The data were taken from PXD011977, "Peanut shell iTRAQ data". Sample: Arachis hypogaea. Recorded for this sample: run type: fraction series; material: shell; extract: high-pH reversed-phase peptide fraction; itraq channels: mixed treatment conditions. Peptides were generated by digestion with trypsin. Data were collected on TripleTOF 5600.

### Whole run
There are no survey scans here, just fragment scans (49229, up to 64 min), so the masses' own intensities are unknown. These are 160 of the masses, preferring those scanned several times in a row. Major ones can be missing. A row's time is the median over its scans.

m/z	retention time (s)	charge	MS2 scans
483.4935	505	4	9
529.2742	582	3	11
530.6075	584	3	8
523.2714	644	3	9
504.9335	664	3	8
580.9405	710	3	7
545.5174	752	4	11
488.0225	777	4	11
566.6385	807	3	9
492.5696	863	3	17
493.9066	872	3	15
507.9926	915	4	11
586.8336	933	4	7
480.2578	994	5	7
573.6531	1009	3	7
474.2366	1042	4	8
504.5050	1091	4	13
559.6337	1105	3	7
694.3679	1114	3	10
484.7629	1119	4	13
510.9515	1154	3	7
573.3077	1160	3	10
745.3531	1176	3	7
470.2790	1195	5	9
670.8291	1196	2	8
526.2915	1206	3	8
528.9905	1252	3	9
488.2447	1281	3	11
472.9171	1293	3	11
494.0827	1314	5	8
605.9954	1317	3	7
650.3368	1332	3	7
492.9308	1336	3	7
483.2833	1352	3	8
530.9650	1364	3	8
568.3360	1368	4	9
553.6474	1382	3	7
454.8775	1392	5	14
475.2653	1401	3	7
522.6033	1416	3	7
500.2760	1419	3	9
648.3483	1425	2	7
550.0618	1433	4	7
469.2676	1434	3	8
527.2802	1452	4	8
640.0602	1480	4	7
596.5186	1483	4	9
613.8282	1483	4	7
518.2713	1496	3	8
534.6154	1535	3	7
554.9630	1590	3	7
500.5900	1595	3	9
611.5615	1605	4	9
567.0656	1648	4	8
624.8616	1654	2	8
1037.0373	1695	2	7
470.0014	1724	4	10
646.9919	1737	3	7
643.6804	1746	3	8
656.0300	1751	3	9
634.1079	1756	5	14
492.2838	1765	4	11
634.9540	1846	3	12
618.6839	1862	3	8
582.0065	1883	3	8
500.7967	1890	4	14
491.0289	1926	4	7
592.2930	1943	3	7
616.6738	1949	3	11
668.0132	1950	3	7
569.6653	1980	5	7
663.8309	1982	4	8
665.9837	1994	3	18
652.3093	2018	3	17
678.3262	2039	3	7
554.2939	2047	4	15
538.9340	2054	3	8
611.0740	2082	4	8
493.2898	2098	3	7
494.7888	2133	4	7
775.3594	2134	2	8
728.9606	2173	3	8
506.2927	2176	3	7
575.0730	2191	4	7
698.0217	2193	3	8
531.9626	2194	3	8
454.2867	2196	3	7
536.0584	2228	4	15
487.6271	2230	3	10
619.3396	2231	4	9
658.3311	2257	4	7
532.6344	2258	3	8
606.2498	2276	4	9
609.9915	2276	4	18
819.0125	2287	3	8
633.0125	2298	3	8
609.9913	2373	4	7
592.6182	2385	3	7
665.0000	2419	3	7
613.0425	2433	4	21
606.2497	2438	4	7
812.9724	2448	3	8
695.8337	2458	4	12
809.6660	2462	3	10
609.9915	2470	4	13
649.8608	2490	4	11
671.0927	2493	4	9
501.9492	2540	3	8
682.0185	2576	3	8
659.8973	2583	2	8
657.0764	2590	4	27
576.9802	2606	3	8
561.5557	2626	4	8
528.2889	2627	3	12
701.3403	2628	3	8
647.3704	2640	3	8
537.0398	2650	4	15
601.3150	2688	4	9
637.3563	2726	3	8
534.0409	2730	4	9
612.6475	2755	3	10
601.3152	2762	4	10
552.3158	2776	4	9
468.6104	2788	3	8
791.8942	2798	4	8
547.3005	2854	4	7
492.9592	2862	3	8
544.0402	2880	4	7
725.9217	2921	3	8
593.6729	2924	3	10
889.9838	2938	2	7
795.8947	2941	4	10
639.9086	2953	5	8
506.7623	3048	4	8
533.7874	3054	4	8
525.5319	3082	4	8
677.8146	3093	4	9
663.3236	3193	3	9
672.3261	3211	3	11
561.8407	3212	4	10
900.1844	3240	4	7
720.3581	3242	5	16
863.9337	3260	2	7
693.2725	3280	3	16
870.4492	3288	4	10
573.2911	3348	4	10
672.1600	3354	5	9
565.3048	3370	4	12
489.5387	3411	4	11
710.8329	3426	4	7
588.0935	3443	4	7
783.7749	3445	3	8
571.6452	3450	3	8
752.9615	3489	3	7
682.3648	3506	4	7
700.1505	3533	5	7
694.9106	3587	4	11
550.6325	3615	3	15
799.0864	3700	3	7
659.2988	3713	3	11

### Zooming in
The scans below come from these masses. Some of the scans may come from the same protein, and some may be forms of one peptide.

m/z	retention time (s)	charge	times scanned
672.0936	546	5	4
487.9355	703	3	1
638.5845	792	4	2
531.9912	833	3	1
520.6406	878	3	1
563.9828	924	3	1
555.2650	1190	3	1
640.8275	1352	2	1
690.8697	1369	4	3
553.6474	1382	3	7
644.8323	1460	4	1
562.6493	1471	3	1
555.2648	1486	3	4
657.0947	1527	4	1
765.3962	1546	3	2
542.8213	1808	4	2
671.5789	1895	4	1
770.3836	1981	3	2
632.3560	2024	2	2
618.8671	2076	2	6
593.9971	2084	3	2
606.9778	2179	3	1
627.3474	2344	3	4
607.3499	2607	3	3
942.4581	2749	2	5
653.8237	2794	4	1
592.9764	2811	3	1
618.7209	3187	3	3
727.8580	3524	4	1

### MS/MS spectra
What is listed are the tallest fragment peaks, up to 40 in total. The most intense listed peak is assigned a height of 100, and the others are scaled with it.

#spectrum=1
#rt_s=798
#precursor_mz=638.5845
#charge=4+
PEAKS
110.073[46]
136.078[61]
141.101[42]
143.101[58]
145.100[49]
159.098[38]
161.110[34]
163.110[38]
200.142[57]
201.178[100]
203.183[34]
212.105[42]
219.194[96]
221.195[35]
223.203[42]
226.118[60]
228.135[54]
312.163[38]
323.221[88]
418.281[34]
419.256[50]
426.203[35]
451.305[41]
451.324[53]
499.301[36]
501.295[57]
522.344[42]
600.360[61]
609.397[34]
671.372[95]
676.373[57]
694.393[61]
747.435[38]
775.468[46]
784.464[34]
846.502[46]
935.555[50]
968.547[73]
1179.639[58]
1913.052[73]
Matched peaks: 501.295: y5, 600.360: y6 +V, 671.372: y7 +A, 784.464: y8 +L, 968.547: y10 +PS, 1179.639: y12 +PN, 676.373: b3 +K(+304.21)NE, 775.468: b4 +V, 846.502: b5 +A, 312.163: y3-NH3, 226.118: int APG, 426.203: int PGAAE
ID: K(+304.21)NEVAPGAAETPNPSLAVATPGR
Confidence: 0.90
From: H15 domain-containing protein (Ahy_B05g075290, A0A444Z0V8)

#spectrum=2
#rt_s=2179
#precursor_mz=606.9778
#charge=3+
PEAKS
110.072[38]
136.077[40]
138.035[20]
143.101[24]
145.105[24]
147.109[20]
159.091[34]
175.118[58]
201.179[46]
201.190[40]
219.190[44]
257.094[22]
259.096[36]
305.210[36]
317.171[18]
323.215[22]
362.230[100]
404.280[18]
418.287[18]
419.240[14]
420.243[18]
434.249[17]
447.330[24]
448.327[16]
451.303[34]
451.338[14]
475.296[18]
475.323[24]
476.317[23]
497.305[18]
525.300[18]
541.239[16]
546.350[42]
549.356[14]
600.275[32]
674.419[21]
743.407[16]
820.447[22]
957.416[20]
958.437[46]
Matched peaks: 175.118: y1 +R, 600.275: y4 +YFD, 957.416: y7 +GNW, 362.230: b1 +(+304.21)-G, 475.323: b2 +I, 546.350: b3 +A, 674.419: b4 +Q, 447.330: a2, 136.077: imm Y, 159.091: imm W, 305.210: whole tag
ID: (+304.21)-GIAQSVGNWYFDR isolated at M+2
Confidence: 0.95
From: Pectin acetylesterase (Ahy_B01g056319, A0A445AYI6)

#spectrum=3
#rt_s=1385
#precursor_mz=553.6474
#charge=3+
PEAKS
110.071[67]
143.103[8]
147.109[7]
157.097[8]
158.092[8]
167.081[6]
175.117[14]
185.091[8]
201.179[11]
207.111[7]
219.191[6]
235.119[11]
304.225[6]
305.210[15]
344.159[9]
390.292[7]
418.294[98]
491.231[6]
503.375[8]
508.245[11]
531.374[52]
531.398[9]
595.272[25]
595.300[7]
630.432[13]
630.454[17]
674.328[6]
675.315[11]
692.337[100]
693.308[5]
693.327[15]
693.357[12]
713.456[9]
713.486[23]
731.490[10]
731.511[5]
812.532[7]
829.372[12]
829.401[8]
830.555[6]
Matched peaks: 175.117: y1 +R, 508.245: y4 +FGE, 595.272: y5 +S, 692.337: y6 +P, 829.401: y7 +H, 418.294: b1 +(+304.21)-L, 531.374: b2 +I, 630.454: b3 +V, 731.490: b4 +T, 830.555: b5 +V, 158.092: y1-NH3, 344.159: y3-NH3, 491.231: y4-NH3, 674.328: y6-H2O, 675.315: y6-NH3, 713.486: b4-H2O, 812.532: b5-H2O, 390.292: a1, 503.375: a2, 157.097: int PS-CO, 167.081: int PS-H2O, 185.091: int PS, 235.119: int HP, 110.071: imm H, 305.210: whole tag
ID: (+304.21)-LIVTVHPSFGER
Confidence: 0.99
From: Cysteine synthase (Ahy_B04g072149, A0A444ZMJ6)

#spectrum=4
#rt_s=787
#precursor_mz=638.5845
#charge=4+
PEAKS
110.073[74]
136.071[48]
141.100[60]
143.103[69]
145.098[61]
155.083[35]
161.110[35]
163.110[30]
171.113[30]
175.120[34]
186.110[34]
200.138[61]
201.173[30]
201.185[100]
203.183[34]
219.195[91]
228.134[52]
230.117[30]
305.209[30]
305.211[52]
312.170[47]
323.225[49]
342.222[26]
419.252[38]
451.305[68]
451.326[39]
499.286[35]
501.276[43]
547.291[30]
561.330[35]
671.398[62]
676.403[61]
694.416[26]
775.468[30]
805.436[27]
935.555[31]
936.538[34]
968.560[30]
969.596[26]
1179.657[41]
Same precursor as scan 1 and at about the same time. The peaks in common include scan 1's b4, y10 and y12.
Matched peaks: 175.120: y1 +R, 968.560: y10, 1179.657: y12 +PN, 676.403: b3 +K(+304.21)NE, 775.468: b4 +V, 312.170: y3-NH3, 305.211: whole tag
ID: K(+304.21)NEVAPGAAETPNPSLAVATPGR
Confidence: 0.60
Other possibilities: (+304.21)-KNEVAPGAAETPNPSLAVATPGR, 0.30
The fragments leave the site open.
From: H15 domain-containing protein (Ahy_B05g075290, A0A444Z0V8)

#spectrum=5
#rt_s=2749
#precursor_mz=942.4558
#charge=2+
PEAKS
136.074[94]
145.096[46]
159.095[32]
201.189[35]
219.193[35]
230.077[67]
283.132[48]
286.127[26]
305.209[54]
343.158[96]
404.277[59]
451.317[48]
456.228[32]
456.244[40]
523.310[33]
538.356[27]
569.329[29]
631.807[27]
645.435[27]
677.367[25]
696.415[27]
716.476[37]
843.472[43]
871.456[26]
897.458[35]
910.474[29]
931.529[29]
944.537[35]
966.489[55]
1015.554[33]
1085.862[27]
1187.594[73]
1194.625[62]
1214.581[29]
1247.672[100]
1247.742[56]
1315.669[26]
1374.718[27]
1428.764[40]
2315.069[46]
Matched peaks: no ion series assigned
ID: unassigned

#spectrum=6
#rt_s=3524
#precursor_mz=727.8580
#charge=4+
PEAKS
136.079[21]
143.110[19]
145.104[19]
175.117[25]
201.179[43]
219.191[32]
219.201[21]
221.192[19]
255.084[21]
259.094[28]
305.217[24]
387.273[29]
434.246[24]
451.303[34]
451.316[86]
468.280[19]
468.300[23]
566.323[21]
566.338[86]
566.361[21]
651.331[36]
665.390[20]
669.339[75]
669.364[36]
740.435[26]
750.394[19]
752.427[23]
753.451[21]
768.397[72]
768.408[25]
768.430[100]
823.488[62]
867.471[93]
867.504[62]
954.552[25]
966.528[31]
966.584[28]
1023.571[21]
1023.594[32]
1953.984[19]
Matched peaks: 451.316: y1 +K(+304.21), 566.338: y2 +D, 665.390: y3 +V, 752.427: y4 +S, 823.488: y5 +A, 954.552: y6 +M, 468.280: b1 +(+304.21)-Y, 669.339: b3 +SN, 768.430: b4 +V, 867.504: b5 +V, 966.584: b6 +V, 1023.571: b7 +G, 651.331: b3-H2O, 750.394: b4-H2O, 740.435: a4, 136.079: imm Y, 305.217: whole tag
ID: (+304.21)-YSNVVVGLN(+0.98)DTMENLMASVDK(+304.21)
Confidence: 0.35
Other possibilities: (+304.21)-YSNVVVGLNDTMEN(+0.98)LMASVDK(+304.21), 0.30; (+304.21)-YSNVVVGLNDTMENLMASVDK(+304.21) isolated at M+1, 0.25
From: a variant or close relative of inositol-3-phosphate synthase (Ahy_A03g011898, A0A444ZX63)

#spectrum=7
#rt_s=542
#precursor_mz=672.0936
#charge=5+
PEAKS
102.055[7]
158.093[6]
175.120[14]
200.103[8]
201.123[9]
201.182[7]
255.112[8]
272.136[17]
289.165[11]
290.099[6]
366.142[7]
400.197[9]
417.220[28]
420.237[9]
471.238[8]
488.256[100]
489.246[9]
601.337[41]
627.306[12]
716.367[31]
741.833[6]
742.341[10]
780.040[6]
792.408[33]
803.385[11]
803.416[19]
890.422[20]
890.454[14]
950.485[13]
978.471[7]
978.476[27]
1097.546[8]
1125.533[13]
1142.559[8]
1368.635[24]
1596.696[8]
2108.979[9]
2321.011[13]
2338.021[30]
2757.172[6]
Matched peaks: 175.120: y1 +R, 289.165: y2 +N, 417.220: y3 +Q, 488.256: y4 +A, 601.337: y5 +I, 716.367: y6 +D, 803.385: y7 +S, 890.422: y8 +S, 420.237: b1 +(+304.21)-D, 792.408: b4 +RTD, 978.476: b6 +GE, 1125.533: b7 +F, 627.306: b8^2+ +Q, 1368.635: b9 +D, 741.833: b10^2+ +N, 1596.696: b11 +N, 2108.979: b15, 2338.021: b17 +ND, 780.040: b17^3+, 158.093: y1-NH3, 272.136: y2-NH3, 400.197: y3-NH3, 471.238: y4-NH3, 2321.011: b17-NH3, 950.485: a6, 1097.546: a7, 200.103: int AQ, 290.099: int SSD, 102.055: imm E, 742.341: b10^2+ M+1
ID: (+304.21)-DRTDGEFQDNNLRENNDESSDIAQNR
Confidence: 0.99
From: RRM domain-containing protein (Ahy_A04g017532, A0A445DBC1)

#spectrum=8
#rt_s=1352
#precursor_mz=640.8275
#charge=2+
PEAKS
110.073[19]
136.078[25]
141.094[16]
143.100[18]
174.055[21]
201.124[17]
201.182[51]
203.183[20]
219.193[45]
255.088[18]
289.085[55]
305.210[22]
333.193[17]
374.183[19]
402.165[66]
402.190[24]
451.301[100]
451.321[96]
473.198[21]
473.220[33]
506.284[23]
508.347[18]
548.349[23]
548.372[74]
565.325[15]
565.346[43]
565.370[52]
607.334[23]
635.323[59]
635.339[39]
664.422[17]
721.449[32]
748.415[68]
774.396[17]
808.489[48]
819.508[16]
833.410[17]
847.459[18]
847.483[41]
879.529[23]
Matched peaks: 451.321: y1 +K(+304.21), 508.347: y2 +G, 565.370: y3 +G, 664.422: y4 +V, 721.449: y5 +G, 808.489: y6 +S, 879.529: y7 +A, 174.055: b1 +(+42.01)-M, 289.085: b2 +D, 402.165: b3 +L, 473.198: b4 +A, 548.349: y3-NH3, 374.183: a3, 305.210: whole tag
ID: (+42.01)-MDLASGVGGK(+304.21)
Confidence: 0.99
From: Methyltransferase (Ahy_A03g013859, A0A445DWC1)

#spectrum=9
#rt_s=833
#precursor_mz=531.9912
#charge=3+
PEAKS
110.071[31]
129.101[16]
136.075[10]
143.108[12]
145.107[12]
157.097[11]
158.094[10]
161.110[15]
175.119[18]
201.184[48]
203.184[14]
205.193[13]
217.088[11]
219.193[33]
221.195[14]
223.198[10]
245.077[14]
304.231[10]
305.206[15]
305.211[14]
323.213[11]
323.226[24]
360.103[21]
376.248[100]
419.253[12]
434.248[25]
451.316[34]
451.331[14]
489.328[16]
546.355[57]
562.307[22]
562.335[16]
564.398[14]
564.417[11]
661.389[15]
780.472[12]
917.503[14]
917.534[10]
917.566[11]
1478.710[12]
Matched peaks: 451.316: y1 +K(+304.21), 564.398: y2 +I, 434.248: b1 +(+304.21)-E, 562.307: b2 +Q, 661.389: b3 +V, 917.503: b5 +QQ, 305.211: whole tag
ID: (+304.21)-EQVQQIIK(+304.21)
Confidence: 0.99
From: inositol-3-phosphate synthase (Ahy_A03g011898, A0A444ZX63)

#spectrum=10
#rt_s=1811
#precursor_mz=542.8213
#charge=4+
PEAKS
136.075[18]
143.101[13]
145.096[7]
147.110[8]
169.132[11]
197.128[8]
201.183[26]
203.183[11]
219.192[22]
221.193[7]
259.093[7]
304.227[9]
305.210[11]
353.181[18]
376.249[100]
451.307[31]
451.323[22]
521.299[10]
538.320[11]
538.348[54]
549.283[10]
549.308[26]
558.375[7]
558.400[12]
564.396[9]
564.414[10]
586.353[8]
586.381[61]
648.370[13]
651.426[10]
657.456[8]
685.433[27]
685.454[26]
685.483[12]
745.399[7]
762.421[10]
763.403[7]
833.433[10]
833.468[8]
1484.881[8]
Matched peaks: 451.323: y1 +K(+304.21), 538.348: y2 +S, 651.426: y3 +L, 376.249: b1 +(+304.21)-A, 586.381: b3 +PL, 685.454: b4 +V, 558.400: a3, 657.456: a4, 169.132: int VP-CO, 197.128: int VP, 353.181: int PPGT, 549.308: int PPGTPV, 305.210: whole tag
ID: (+304.21)-APLVPPGTPVVNALSK(+304.21)
Confidence: 0.90
From: inositol-3-phosphate synthase (Ahy_A03g011898, A0A444ZX63)

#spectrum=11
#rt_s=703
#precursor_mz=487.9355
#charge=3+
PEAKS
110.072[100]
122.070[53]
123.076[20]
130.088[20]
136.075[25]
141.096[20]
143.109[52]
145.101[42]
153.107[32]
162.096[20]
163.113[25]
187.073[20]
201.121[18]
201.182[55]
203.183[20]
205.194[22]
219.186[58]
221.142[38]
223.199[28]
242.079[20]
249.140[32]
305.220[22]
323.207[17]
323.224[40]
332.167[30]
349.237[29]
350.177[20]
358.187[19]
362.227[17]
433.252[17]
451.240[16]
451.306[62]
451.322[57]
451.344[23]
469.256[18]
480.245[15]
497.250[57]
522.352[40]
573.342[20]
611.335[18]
Matched peaks: no ion series assigned
ID: not identified

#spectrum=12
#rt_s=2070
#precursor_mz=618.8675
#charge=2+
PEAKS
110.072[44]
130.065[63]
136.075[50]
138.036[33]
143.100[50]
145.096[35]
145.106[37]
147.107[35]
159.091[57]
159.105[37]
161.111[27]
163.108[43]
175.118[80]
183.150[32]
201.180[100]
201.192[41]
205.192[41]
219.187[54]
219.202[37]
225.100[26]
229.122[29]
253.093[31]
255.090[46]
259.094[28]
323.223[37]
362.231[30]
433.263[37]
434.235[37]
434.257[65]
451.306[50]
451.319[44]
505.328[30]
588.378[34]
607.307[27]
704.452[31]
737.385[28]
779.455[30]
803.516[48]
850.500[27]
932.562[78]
Matched peaks: 175.118: y1 +R, 704.452: y6, 803.516: y7 +V, 434.257: b1 +(+304.21)-E, 779.455: b4 +VVF, 850.500: b5 +A, 505.328: a2
ID: (+304.21)-EVVFAVLR
Confidence: 0.99
From: GS catalytic domain-containing protein (Ahy_A02g005534, A0A445E722)

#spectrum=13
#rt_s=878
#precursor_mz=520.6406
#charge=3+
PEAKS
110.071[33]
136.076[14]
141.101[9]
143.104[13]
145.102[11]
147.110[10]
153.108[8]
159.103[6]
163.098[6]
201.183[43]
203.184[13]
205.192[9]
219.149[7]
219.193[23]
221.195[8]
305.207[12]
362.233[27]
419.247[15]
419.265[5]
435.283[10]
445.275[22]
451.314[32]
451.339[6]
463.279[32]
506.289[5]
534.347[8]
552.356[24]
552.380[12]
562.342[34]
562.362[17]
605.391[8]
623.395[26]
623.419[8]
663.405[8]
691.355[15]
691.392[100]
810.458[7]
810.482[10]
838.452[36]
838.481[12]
Matched peaks: 451.314: y1 +K(+304.21), 552.356: y2 +T, 623.395: y3 +A, 435.283: y5^2+ +FV, 362.233: b1 +(+304.21)-G, 463.279: b2 +T, 562.342: b3 +V, 691.392: b4 +E, 838.452: b5 +F, 605.391: y3-H2O, 445.275: b2-H2O, 534.347: a3, 810.458: a5, 305.207: whole tag
ID: (+304.21)-GTVEFVATK(+304.21)
Confidence: 0.99
From: Protein transport protein Sec24-like (Ahy_B09g099750, A0A444XVN1)

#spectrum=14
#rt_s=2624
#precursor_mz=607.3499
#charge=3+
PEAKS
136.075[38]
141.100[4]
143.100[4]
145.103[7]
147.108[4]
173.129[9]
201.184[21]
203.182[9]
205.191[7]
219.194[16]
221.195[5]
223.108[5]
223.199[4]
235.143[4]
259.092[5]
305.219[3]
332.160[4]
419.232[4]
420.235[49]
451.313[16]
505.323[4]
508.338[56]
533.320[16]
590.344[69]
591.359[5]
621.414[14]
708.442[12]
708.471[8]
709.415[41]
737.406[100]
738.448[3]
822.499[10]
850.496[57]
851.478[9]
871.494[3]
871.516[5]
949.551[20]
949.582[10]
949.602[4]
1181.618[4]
Matched peaks: 451.313: y1 +K(+304.21), 508.338: y2 +G, 621.414: y3 +I, 708.442: y4 +S, 871.516: y5 +Y, 420.235: b1 +(+304.21)-D, 533.320: b2 +I, 590.344: b3 +G, 737.406: b4 +F, 850.496: b5 +I, 949.551: b6 +V, 1181.618: b8-H2O, 505.323: a2, 709.415: a4, 822.499: a5, 136.075: imm Y
ID: (+304.21)-DIGFIVYSIGK(+304.21)
Confidence: 0.99
From: UDP-glucose 6-dehydrogenase (Ahy_A04g017558, A0A445DBF2)

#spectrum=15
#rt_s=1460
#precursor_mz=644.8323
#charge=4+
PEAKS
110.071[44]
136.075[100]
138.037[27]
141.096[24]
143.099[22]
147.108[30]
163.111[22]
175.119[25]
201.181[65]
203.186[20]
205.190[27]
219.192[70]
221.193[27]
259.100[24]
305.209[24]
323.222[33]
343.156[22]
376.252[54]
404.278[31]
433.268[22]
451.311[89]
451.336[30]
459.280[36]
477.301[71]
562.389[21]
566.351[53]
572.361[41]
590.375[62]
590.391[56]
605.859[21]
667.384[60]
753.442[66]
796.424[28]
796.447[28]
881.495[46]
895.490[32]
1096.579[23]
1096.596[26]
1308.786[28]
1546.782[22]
Matched peaks: 451.311: y1 +K(+304.21), 566.351: y2 +D, 667.384: y3 +T, 796.424: y4 +E, 895.490: y5 +V, 376.252: b1 +(+304.21)-A, 477.301: b2 +T, 590.375: b3 +L, 753.442: b4 +Y, 881.495: b5 +Q, 1096.596: b7 +NT, 459.280: b2-H2O, 572.361: b3-H2O, 562.389: a3, 343.156: int LGGD, 136.075: imm Y, 305.209: whole tag
ID: (+304.21)-ATLYQNTLGGDGSVVETDK(+304.21)
Confidence: 0.99
From: Coatomer subunit gamma (Ahy_A03g016545, A0A445E3K4)

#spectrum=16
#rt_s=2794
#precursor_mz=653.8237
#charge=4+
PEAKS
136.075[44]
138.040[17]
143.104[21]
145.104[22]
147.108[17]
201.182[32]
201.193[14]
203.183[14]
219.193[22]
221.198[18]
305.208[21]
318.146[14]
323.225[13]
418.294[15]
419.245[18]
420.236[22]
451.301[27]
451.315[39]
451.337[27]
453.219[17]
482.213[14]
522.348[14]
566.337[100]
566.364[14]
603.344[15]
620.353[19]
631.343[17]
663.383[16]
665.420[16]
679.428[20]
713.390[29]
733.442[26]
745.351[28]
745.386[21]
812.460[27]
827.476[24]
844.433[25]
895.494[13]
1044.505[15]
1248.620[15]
Matched peaks: 451.315: y1 +K(+304.21), 665.420: y3 +VD, 713.390: b4, 812.460: b5 +V, 1248.620: b9, 895.494: b6-H2O, 305.208: whole tag
ID: (+304.21)-GFGFVTM(+15.99)STVEEAEAAVDK(+304.21)
Confidence: 0.90
From: galactinol--sucrose galactosyltransferase (Ahy_B03g068695, A0A445AAQ5)

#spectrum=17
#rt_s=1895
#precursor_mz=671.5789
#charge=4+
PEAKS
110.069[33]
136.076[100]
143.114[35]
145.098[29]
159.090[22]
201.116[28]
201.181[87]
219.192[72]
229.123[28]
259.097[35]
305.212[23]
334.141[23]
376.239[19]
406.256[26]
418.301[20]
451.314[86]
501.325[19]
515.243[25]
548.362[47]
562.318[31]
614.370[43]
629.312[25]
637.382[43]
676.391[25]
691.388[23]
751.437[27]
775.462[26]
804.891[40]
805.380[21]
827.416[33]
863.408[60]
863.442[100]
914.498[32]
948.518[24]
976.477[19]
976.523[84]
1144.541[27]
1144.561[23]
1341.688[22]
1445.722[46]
Matched peaks: 451.314: y1 +K(+304.21), 614.370: y2 +Y, 751.437: y3 +H, 914.498: y4 +Y, 1144.561: y6 +DD, 629.312: y7^2+ +I, 1445.722: y9 +ST, 804.891: y10^2+ +Y, 406.256: b1 +(+304.21)-T, 691.388: b4 +LGD, 863.442: b6 +DG, 976.523: b7 +L, 1341.688: y8-NH3, 501.325: b2-H2O, 548.362: a3, 948.518: a7, 110.069: imm H, 136.076: imm Y, 305.212: whole tag, 805.380: y10^2+ M+1
ID: (+304.21)-TLGDDGLVYSTIDDYHYK(+304.21)
Confidence: 0.99
From: Replication protein A C-terminal domain-containing protein (Ahy_B06g085469, A0A444YUM3)

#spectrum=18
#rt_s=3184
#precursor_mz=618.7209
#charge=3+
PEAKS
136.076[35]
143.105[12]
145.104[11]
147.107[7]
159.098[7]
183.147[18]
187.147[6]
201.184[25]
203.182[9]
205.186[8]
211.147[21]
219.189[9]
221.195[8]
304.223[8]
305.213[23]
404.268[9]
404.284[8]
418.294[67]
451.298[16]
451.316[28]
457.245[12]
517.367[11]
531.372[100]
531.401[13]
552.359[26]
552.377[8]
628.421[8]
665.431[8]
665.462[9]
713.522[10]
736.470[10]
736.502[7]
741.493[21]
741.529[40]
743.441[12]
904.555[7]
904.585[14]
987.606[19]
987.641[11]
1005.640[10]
Matched peaks: 451.316: y1 +K(+304.21), 552.359: y2 +T, 665.462: y3 +L, 736.502: y4 +A, 418.294: b1 +(+304.21)-L, 531.372: b2 +L, 628.421: b3 +P, 741.529: b4 +L, 904.585: b5 +Y, 1005.640: b6 +T, 987.606: b6-H2O, 713.522: a4, 183.147: int LP-CO, 211.147: int LP, 136.076: imm Y, 305.213: whole tag
ID: (+304.21)-LLPLYTLALTK(+304.21)
Confidence: 0.99
From: Protein transport protein Sec24-like (Ahy_B09g099750, A0A444XVN1)

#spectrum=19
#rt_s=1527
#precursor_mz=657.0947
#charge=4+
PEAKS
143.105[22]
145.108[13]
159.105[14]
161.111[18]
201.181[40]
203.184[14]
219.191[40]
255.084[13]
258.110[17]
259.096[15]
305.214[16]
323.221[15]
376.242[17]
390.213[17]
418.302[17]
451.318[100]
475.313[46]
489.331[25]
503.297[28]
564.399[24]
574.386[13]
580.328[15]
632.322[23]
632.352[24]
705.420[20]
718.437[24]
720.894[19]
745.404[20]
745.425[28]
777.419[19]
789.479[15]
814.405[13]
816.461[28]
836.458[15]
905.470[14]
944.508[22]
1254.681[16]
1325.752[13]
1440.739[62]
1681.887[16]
Matched peaks: 390.213: y3 +QSR, 503.297: y4 +L, 632.322: y5 +E, 745.425: y6 +L, 816.461: y7 +A, 944.508: y8 +Q, 1254.681: b5, 1325.752: b6 +A, 1440.739: b7 +D, 720.894: b7^2+, 777.419: b8^2+ +L, 1681.887: b9 +Q, 905.470: b10^2+ +Q, 305.214: whole tag
ID: (+304.21)-K(+304.21)MEEQADLQQALELQSR
Confidence: 0.99
From: C3H1-type domain-containing protein (Ahy_A03g016042, A0A445E237)

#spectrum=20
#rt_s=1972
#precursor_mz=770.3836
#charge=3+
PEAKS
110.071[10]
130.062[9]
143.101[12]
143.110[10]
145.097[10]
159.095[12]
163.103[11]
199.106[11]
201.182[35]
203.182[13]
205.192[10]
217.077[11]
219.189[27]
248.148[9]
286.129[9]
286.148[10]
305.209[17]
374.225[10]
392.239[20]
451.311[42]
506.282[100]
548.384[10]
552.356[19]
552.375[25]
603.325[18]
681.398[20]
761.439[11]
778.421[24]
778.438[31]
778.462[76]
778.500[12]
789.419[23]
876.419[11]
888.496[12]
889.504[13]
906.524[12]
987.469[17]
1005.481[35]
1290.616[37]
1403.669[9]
Matched peaks: no ion series assigned
ID: no reliable match

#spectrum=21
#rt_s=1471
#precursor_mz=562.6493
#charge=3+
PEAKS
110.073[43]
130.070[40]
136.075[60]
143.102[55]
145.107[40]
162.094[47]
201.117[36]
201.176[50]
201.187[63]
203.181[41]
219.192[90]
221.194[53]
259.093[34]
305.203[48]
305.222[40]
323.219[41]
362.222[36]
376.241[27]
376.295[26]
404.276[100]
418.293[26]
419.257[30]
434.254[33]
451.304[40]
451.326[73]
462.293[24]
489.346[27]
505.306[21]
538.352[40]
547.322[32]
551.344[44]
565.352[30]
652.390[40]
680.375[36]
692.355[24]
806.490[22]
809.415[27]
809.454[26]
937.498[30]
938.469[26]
Matched peaks: 451.326: y1 +K(+304.21), 565.352: y2 +N, 806.490: y5 +GAL, 404.276: b1 +(+304.21)-V, 551.344: b2 +F, 680.375: b3 +E, 809.454: b4 +E, 937.498: b6 +AG, 376.295: a1, 652.390: a3
ID: (+304.21)-VFEEAGALNK(+304.21)
Confidence: 0.99
From: Dihydroorotase, mitochondrial (Ahy_A08g040461, A0A445BZA4)

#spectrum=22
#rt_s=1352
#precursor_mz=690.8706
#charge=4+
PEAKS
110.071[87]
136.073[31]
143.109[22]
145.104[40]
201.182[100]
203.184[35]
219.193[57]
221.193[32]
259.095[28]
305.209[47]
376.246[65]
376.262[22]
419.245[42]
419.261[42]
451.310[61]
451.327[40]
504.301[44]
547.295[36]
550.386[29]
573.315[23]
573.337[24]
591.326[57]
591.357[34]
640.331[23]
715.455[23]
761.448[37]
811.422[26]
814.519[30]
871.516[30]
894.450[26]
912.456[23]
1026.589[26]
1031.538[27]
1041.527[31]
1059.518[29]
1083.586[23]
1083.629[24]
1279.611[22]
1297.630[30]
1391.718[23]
Matched peaks: 715.455: y6, 814.519: y7 +V, 1026.589: y9 +PD, 1083.629: y10 +G, 871.516: y13^2+ +PEK(+304.21), 376.246: b1 +(+304.21)-A, 504.301: b2 +Q, 591.326: b3 +S, 761.448: b5 +LG, 573.337: b3-H2O, 640.331: int PDVTQV, 305.209: whole tag
ID: (+304.21)-AQSLGEEPEK(+304.21)GPDVTQVLVR
Confidence: 0.90
From: Plant UBX domain-containing protein (Ahy_B09g097346, A0A444XPI5)

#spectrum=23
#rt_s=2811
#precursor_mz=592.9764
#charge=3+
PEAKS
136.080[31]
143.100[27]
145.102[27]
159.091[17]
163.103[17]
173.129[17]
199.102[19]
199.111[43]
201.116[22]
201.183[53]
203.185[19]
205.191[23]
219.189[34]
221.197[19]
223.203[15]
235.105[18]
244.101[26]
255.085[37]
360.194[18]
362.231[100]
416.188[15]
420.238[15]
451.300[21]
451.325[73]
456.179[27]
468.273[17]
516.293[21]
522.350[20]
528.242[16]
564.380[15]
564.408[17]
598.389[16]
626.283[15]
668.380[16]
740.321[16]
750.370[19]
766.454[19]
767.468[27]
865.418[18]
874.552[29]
Matched peaks: 360.194: y3 +ANR, 516.293: y5 +GV, 420.238: b1 +(+304.21)-N(+0.98), 750.370: b4 +GWS, 159.091: imm W
ID: (+304.21)-N(+0.98)GWSVLDAIGVANR
Confidence: 0.65
From: FAD-binding domain-containing protein (Ahy_A03g016771, A0A445E4A6), if the peptide is right

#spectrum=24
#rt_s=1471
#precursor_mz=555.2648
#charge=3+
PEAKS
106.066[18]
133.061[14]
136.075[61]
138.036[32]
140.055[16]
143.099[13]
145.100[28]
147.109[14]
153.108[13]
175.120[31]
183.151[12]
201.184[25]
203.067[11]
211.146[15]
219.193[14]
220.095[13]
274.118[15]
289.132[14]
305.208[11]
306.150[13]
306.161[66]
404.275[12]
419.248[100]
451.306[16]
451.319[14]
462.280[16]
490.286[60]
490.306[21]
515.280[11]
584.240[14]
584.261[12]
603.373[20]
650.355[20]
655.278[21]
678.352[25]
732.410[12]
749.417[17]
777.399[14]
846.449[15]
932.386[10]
Matched peaks: 175.120: y1 +R, 306.161: y2 +M, 584.240: y4 +YN(+0.98), 655.278: y5 +A, 932.386: y7 +NY, 419.248: b1 +(+304.21)-N, 490.286: b2 +A, 603.373: b3 +L, 732.410: b4 +E, 846.449: b5 +N, 289.132: y2-NH3, 462.280: a2, 136.075: imm Y, 305.208: whole tag
ID: (+304.21)-NALENYAYN(+0.98)MR
Confidence: 0.99
From: Heat shock cognate 70 kDa protein (Ahy_B03g068396, A0A445A9Y6)

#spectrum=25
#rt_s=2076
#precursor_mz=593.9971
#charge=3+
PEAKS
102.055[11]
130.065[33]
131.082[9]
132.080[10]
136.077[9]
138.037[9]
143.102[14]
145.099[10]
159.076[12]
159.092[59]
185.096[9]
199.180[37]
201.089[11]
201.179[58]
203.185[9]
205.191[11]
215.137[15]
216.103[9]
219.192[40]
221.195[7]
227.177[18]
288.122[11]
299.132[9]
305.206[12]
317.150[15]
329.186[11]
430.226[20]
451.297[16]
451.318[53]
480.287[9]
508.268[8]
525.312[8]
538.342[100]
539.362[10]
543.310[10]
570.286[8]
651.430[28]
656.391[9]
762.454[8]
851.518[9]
Matched peaks: 451.318: y1 +K(+304.21), 538.342: y2 +S, 651.430: y3 +L, 851.518: y5 +AE, 227.177: b2 +IL, 543.310: b5 +TTN, 656.391: b6 +L, 762.454: y4-H2O, 525.312: b5-H2O, 199.180: a2, 131.082: int SA-CO, 159.076: int SA, 201.089: int AE, 215.137: int LT, 288.122: int SAE, 329.186: int TNL, 430.226: int LTTN, 102.055: imm E, 159.092: imm W, 305.206: whole tag
ID: ILTTNLWSAELSK(+304.21)
Confidence: 0.95
From: UDP-glucose 6-dehydrogenase (Ahy_A04g017558, A0A445DBF2)

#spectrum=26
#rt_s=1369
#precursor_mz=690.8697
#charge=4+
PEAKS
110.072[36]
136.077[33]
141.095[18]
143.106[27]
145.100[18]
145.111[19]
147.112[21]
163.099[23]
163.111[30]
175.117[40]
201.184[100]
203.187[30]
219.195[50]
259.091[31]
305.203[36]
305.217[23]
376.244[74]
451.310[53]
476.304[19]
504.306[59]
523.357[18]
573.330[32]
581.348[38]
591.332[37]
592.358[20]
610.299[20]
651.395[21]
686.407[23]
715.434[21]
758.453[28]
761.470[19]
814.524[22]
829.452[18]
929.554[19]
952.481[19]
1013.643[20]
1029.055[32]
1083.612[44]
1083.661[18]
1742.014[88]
Same precursor as scan 22 and at about the same time. Shared peaks include that scan's b1, b2, b3, y7 and y10.
Matched peaks: 175.117: y1 +R, 715.434: y6, 814.524: y7 +V, 929.554: y8 +D, 1083.612: y10 +GP, 758.453: y11^2+ +K(+304.21), 1742.014: y13 +PE, 581.348: y13^3+, 1029.055: y16^2+ +GEE, 376.244: b1 +(+304.21)-A, 504.306: b2 +Q, 591.332: b3 +S, 761.470: b5 +LG, 573.330: b3-H2O, 476.304: a2, 686.407: precursor-H2O^4+, 259.091: int EE
ID: (+304.21)-AQSLGEEPEK(+304.21)GPDVTQVLVR
Confidence: 0.99
From: Plant UBX domain-containing protein (Ahy_B09g097346, A0A444XPI5)

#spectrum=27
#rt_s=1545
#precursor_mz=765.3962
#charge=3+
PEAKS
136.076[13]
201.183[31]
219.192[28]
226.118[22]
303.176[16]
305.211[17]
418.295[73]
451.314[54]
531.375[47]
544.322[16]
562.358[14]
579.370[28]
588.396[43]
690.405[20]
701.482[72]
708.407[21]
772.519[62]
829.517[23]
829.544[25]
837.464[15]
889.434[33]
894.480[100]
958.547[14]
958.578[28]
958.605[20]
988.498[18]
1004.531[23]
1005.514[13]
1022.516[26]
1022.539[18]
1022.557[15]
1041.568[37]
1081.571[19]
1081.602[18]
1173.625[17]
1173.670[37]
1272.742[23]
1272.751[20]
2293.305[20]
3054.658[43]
Matched peaks: 303.176: y2 +QR, 544.322: y4 +QI, 889.434: y7 +TED, 988.498: y8 +V, 690.405: b4, 1081.571: b7 +IYD, 136.076: imm Y, 305.211: whole tag
ID: (+304.21)-ANLSIYDPQVTEDQIQR
Confidence: 0.90
From: UDP-glucose 6-dehydrogenase (Ahy_A04g017558, A0A445DBF2)

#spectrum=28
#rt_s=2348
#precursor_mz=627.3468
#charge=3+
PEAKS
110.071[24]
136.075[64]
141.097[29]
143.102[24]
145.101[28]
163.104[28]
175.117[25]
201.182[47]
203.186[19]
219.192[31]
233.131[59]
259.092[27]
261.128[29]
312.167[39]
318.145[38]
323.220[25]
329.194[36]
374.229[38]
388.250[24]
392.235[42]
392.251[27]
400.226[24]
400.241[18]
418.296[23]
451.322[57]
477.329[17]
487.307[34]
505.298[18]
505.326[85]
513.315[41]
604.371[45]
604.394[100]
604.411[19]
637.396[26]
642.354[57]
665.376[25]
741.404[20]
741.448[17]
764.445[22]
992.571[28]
Matched peaks: 175.117: y1 +R, 329.194: y3 +PG, 400.226: y4 +A, 513.315: y5 +I, 642.354: y6 +E, 741.404: y7 +V, 392.251: b1 +(+304.21)-S, 505.326: b2 +I, 604.394: b3 +V, 992.571: b7, 312.167: y3-NH3, 487.307: b2-H2O, 477.329: a2, 318.145: int PYG, 136.075: imm Y
ID: (+304.21)-SIVPYGAFVEIAPGR
Confidence: 0.99
From: polyribonucleotide nucleotidyltransferase (Ahy_A06g029041, A0A445CS80)

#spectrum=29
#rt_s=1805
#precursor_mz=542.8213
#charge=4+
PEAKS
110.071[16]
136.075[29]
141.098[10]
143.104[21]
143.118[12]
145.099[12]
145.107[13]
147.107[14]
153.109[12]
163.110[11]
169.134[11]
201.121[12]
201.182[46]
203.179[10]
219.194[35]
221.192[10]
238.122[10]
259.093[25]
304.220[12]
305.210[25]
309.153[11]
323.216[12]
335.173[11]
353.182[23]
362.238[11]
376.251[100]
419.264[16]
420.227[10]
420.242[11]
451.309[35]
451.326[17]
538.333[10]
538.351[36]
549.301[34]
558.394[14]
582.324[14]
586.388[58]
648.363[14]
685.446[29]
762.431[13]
The same precursor as scan 10 and at about the same time. Shared peaks include that scan's b1, b3, y1 and y2.
Matched peaks: 451.326: y1 +K(+304.21), 538.351: y2 +S, 376.251: b1 +(+304.21)-A, 586.388: b3 +PL, 558.394: a3, 538.333: precursor-H2O^4+, 353.182: int PPGT, 549.301: int PPGTPV, 305.210: whole tag
ID: (+304.21)-APLVPPGTPVVNALSK(+304.21)
Confidence: 0.90
From: inositol-3-phosphate synthase (Ahy_A03g011898, A0A444ZX63)

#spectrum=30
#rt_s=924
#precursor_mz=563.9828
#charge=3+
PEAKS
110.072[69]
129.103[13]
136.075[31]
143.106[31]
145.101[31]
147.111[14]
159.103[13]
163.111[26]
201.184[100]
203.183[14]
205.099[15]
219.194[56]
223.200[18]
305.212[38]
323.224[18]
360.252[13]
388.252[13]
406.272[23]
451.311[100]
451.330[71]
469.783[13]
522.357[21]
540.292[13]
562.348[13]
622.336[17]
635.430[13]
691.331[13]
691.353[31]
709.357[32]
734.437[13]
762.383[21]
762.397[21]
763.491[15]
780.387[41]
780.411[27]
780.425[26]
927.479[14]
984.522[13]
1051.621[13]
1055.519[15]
Matched peaks: 451.311: y1 +K(+304.21), 635.430: y3 +AI, 763.491: y5 +GA, 406.272: b1 +(+304.21)-T, 622.336: b3 +SE, 709.357: b4 +S, 780.411: b5 +A, 927.479: b6 +F, 984.522: b7 +G, 1055.519: b8 +A, 1051.621: y8-NH3, 691.353: b4-H2O, 762.397: b5-H2O, 305.212: whole tag
ID: (+304.21)-TSESAFGAAIK(+304.21)
Confidence: 0.99
From: Protein transport protein Sec24-like (Ahy_B09g099750, A0A444XVN1)

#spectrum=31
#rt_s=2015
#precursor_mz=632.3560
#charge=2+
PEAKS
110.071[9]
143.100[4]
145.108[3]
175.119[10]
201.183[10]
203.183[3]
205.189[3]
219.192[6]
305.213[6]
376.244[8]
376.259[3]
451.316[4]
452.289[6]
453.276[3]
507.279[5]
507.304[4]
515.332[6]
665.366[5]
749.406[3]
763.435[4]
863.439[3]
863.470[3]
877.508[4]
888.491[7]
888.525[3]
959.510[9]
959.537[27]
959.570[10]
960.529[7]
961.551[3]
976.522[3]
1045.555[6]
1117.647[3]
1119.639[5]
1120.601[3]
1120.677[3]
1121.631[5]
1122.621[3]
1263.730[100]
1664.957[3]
Matched peaks: 175.119: y1 +R, 515.332: y4 +NIL, 888.491: y7 +MLE, 376.244: b1 +(+304.21)-A, 507.279: b2 +M, 749.406: b4 +LE, 863.470: b5 +N, 976.522: b6 +I, 959.510: b6-NH3, 1263.730: precursor, 305.213: whole tag, 960.529: b6-NH3 M+1
ID: (+304.21)-AMLENILR
Confidence: 0.99
From: inositol-3-phosphate synthase (Ahy_A03g011898, A0A444ZX63)

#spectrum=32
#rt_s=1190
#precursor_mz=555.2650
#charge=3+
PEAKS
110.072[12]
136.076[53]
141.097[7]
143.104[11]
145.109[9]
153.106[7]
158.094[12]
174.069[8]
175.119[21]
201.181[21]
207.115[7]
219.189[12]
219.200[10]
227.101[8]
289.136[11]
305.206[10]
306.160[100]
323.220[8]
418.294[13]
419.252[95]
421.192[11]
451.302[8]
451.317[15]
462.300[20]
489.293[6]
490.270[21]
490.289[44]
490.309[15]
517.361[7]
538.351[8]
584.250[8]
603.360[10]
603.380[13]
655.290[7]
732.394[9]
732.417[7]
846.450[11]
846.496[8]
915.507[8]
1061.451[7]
The same precursor as scan 24, but 5 min earlier. The peaks in common include scan 24's b2, b3, b4, b5, y1, y2, y4 and y5.
Matched peaks: 175.119: y1 +R, 306.160: y2 +M, 421.192: y3 +N(+0.98), 584.250: y4 +Y, 655.290: y5 +A, 1061.451: y8 +ENY, 419.252: b1 +(+304.21)-N, 490.289: b2 +A, 603.380: b3 +L, 732.417: b4 +E, 846.450: b5 +N, 158.094: y1-NH3, 289.136: y2-NH3, 462.300: a2, 136.076: imm Y
ID: (+304.21)-NALENYAYN(+0.98)MR
Confidence: 0.99
From: Heat shock cognate 70 kDa protein (Ahy_B03g068396, A0A445A9Y6)

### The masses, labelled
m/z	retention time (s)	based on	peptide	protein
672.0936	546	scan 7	(+304.21)-DRTDGEFQDNNLRENNDESSDIAQNR	RRM domain-containing protein (A0A445DBC1)
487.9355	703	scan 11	not assigned	-
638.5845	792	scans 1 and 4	K(+304.21)NEVAPGAAETPNPSLAVATPGR	H15 domain-containing protein (A0A444Z0V8)
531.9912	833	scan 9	(+304.21)-EQVQQIIK(+304.21)	inositol-3-phosphate synthase (A0A444ZX63)
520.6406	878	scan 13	(+304.21)-GTVEFVATK(+304.21)	Protein transport protein Sec24-like (A0A444XVN1)
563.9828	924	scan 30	(+304.21)-TSESAFGAAIK(+304.21)	Protein transport protein Sec24-like (A0A444XVN1)
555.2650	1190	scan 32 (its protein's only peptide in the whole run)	(+304.21)-NALENYAYN(+0.98)MR	Heat shock cognate 70 kDa protein (A0A445A9Y6) (rests on one peptide)
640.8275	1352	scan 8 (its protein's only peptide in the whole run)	(+42.01)-MDLASGVGGK(+304.21)	Methyltransferase (A0A445DWC1) (rests on one peptide)
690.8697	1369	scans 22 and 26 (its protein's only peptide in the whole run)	(+304.21)-AQSLGEEPEK(+304.21)GPDVTQVLVR	Plant UBX domain-containing protein (A0A444XPI5) (rests on one peptide)
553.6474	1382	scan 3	(+304.21)-LIVTVHPSFGER	Cysteine synthase (A0A444ZMJ6)
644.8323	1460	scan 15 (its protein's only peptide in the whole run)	(+304.21)-ATLYQNTLGGDGSVVETDK(+304.21)	Coatomer subunit gamma (A0A445E3K4) (rests on one peptide)
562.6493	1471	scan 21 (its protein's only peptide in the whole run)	(+304.21)-VFEEAGALNK(+304.21)	Dihydroorotase, mitochondrial (A0A445BZA4) (rests on one peptide)
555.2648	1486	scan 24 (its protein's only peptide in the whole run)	(+304.21)-NALENYAYN(+0.98)MR	Heat shock cognate 70 kDa protein (A0A445A9Y6) (rests on one peptide)
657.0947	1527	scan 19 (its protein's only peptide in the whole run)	(+304.21)-K(+304.21)MEEQADLQQALELQSR	C3H1-type domain-containing protein (A0A445E237) (rests on one peptide)
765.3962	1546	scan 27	(+304.21)-ANLSIYDPQVTEDQIQR	UDP-glucose 6-dehydrogenase (A0A445DBF2)
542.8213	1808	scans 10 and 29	(+304.21)-APLVPPGTPVVNALSK(+304.21)	inositol-3-phosphate synthase (A0A444ZX63)
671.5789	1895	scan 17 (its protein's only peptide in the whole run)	(+304.21)-TLGDDGLVYSTIDDYHYK(+304.21)	Replication protein A C-terminal domain-containing protein (A0A444YUM3) (rests on one peptide)
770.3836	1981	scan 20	not assigned	-
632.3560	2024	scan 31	(+304.21)-AMLENILR	inositol-3-phosphate synthase (A0A444ZX63)
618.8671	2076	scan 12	(+304.21)-EVVFAVLR	GS catalytic domain-containing protein (A0A445E722)
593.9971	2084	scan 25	ILTTNLWSAELSK(+304.21)	UDP-glucose 6-dehydrogenase (A0A445DBF2)
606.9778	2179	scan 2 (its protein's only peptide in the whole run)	(+304.21)-GIAQSVGNWYFDR isolated at M+2	Pectin acetylesterase (A0A445AYI6) (rests on one peptide)
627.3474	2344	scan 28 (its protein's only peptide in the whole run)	(+304.21)-SIVPYGAFVEIAPGR	polyribonucleotide nucleotidyltransferase (A0A445CS80) (rests on one peptide)
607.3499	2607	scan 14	(+304.21)-DIGFIVYSIGK(+304.21)	UDP-glucose 6-dehydrogenase (A0A445DBF2)
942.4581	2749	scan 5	not assigned	-
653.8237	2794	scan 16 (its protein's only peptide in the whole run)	(+304.21)-GFGFVTM(+15.99)STVEEAEAAVDK(+304.21)	galactinol--sucrose galactosyltransferase (A0A445AAQ5) (rests on one peptide)
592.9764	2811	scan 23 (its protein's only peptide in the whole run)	(+304.21)-N(+0.98)GWSVLDAIGVANR (uncertain)	FAD-binding domain-containing protein (A0A445E4A6), if the peptide is right (rests on one peptide)
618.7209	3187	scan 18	(+304.21)-LLPLYTLALTK(+304.21)	Protein transport protein Sec24-like (A0A444XVN1)
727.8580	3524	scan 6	(+304.21)-YSNVVVGLN(+0.98)DTMENLMASVDK(+304.21) (modification uncertain)	a variant or close relative of inositol-3-phosphate synthase (A0A444ZX63)

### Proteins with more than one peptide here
- Scans 6, 9, 10, 29 and 31: 4 peptides of inositol-3-phosphate synthase (Ahy_A03g011898, A0A444ZX63) or of its close relatives.
- Scans 13, 18 and 30: 3 peptides of Protein transport protein Sec24-like (Ahy_B09g099750, A0A444XVN1). These scans cover residues 507-515, 632-642 and 922-932 of its 1109 residues.
- Scans 14, 25 and 27: 3 peptides of UDP-glucose 6-dehydrogenase (Ahy_A04g017558, A0A445DBF2). These scans cover residues 214-226, 368-384 and 467-477 of its 491 residues.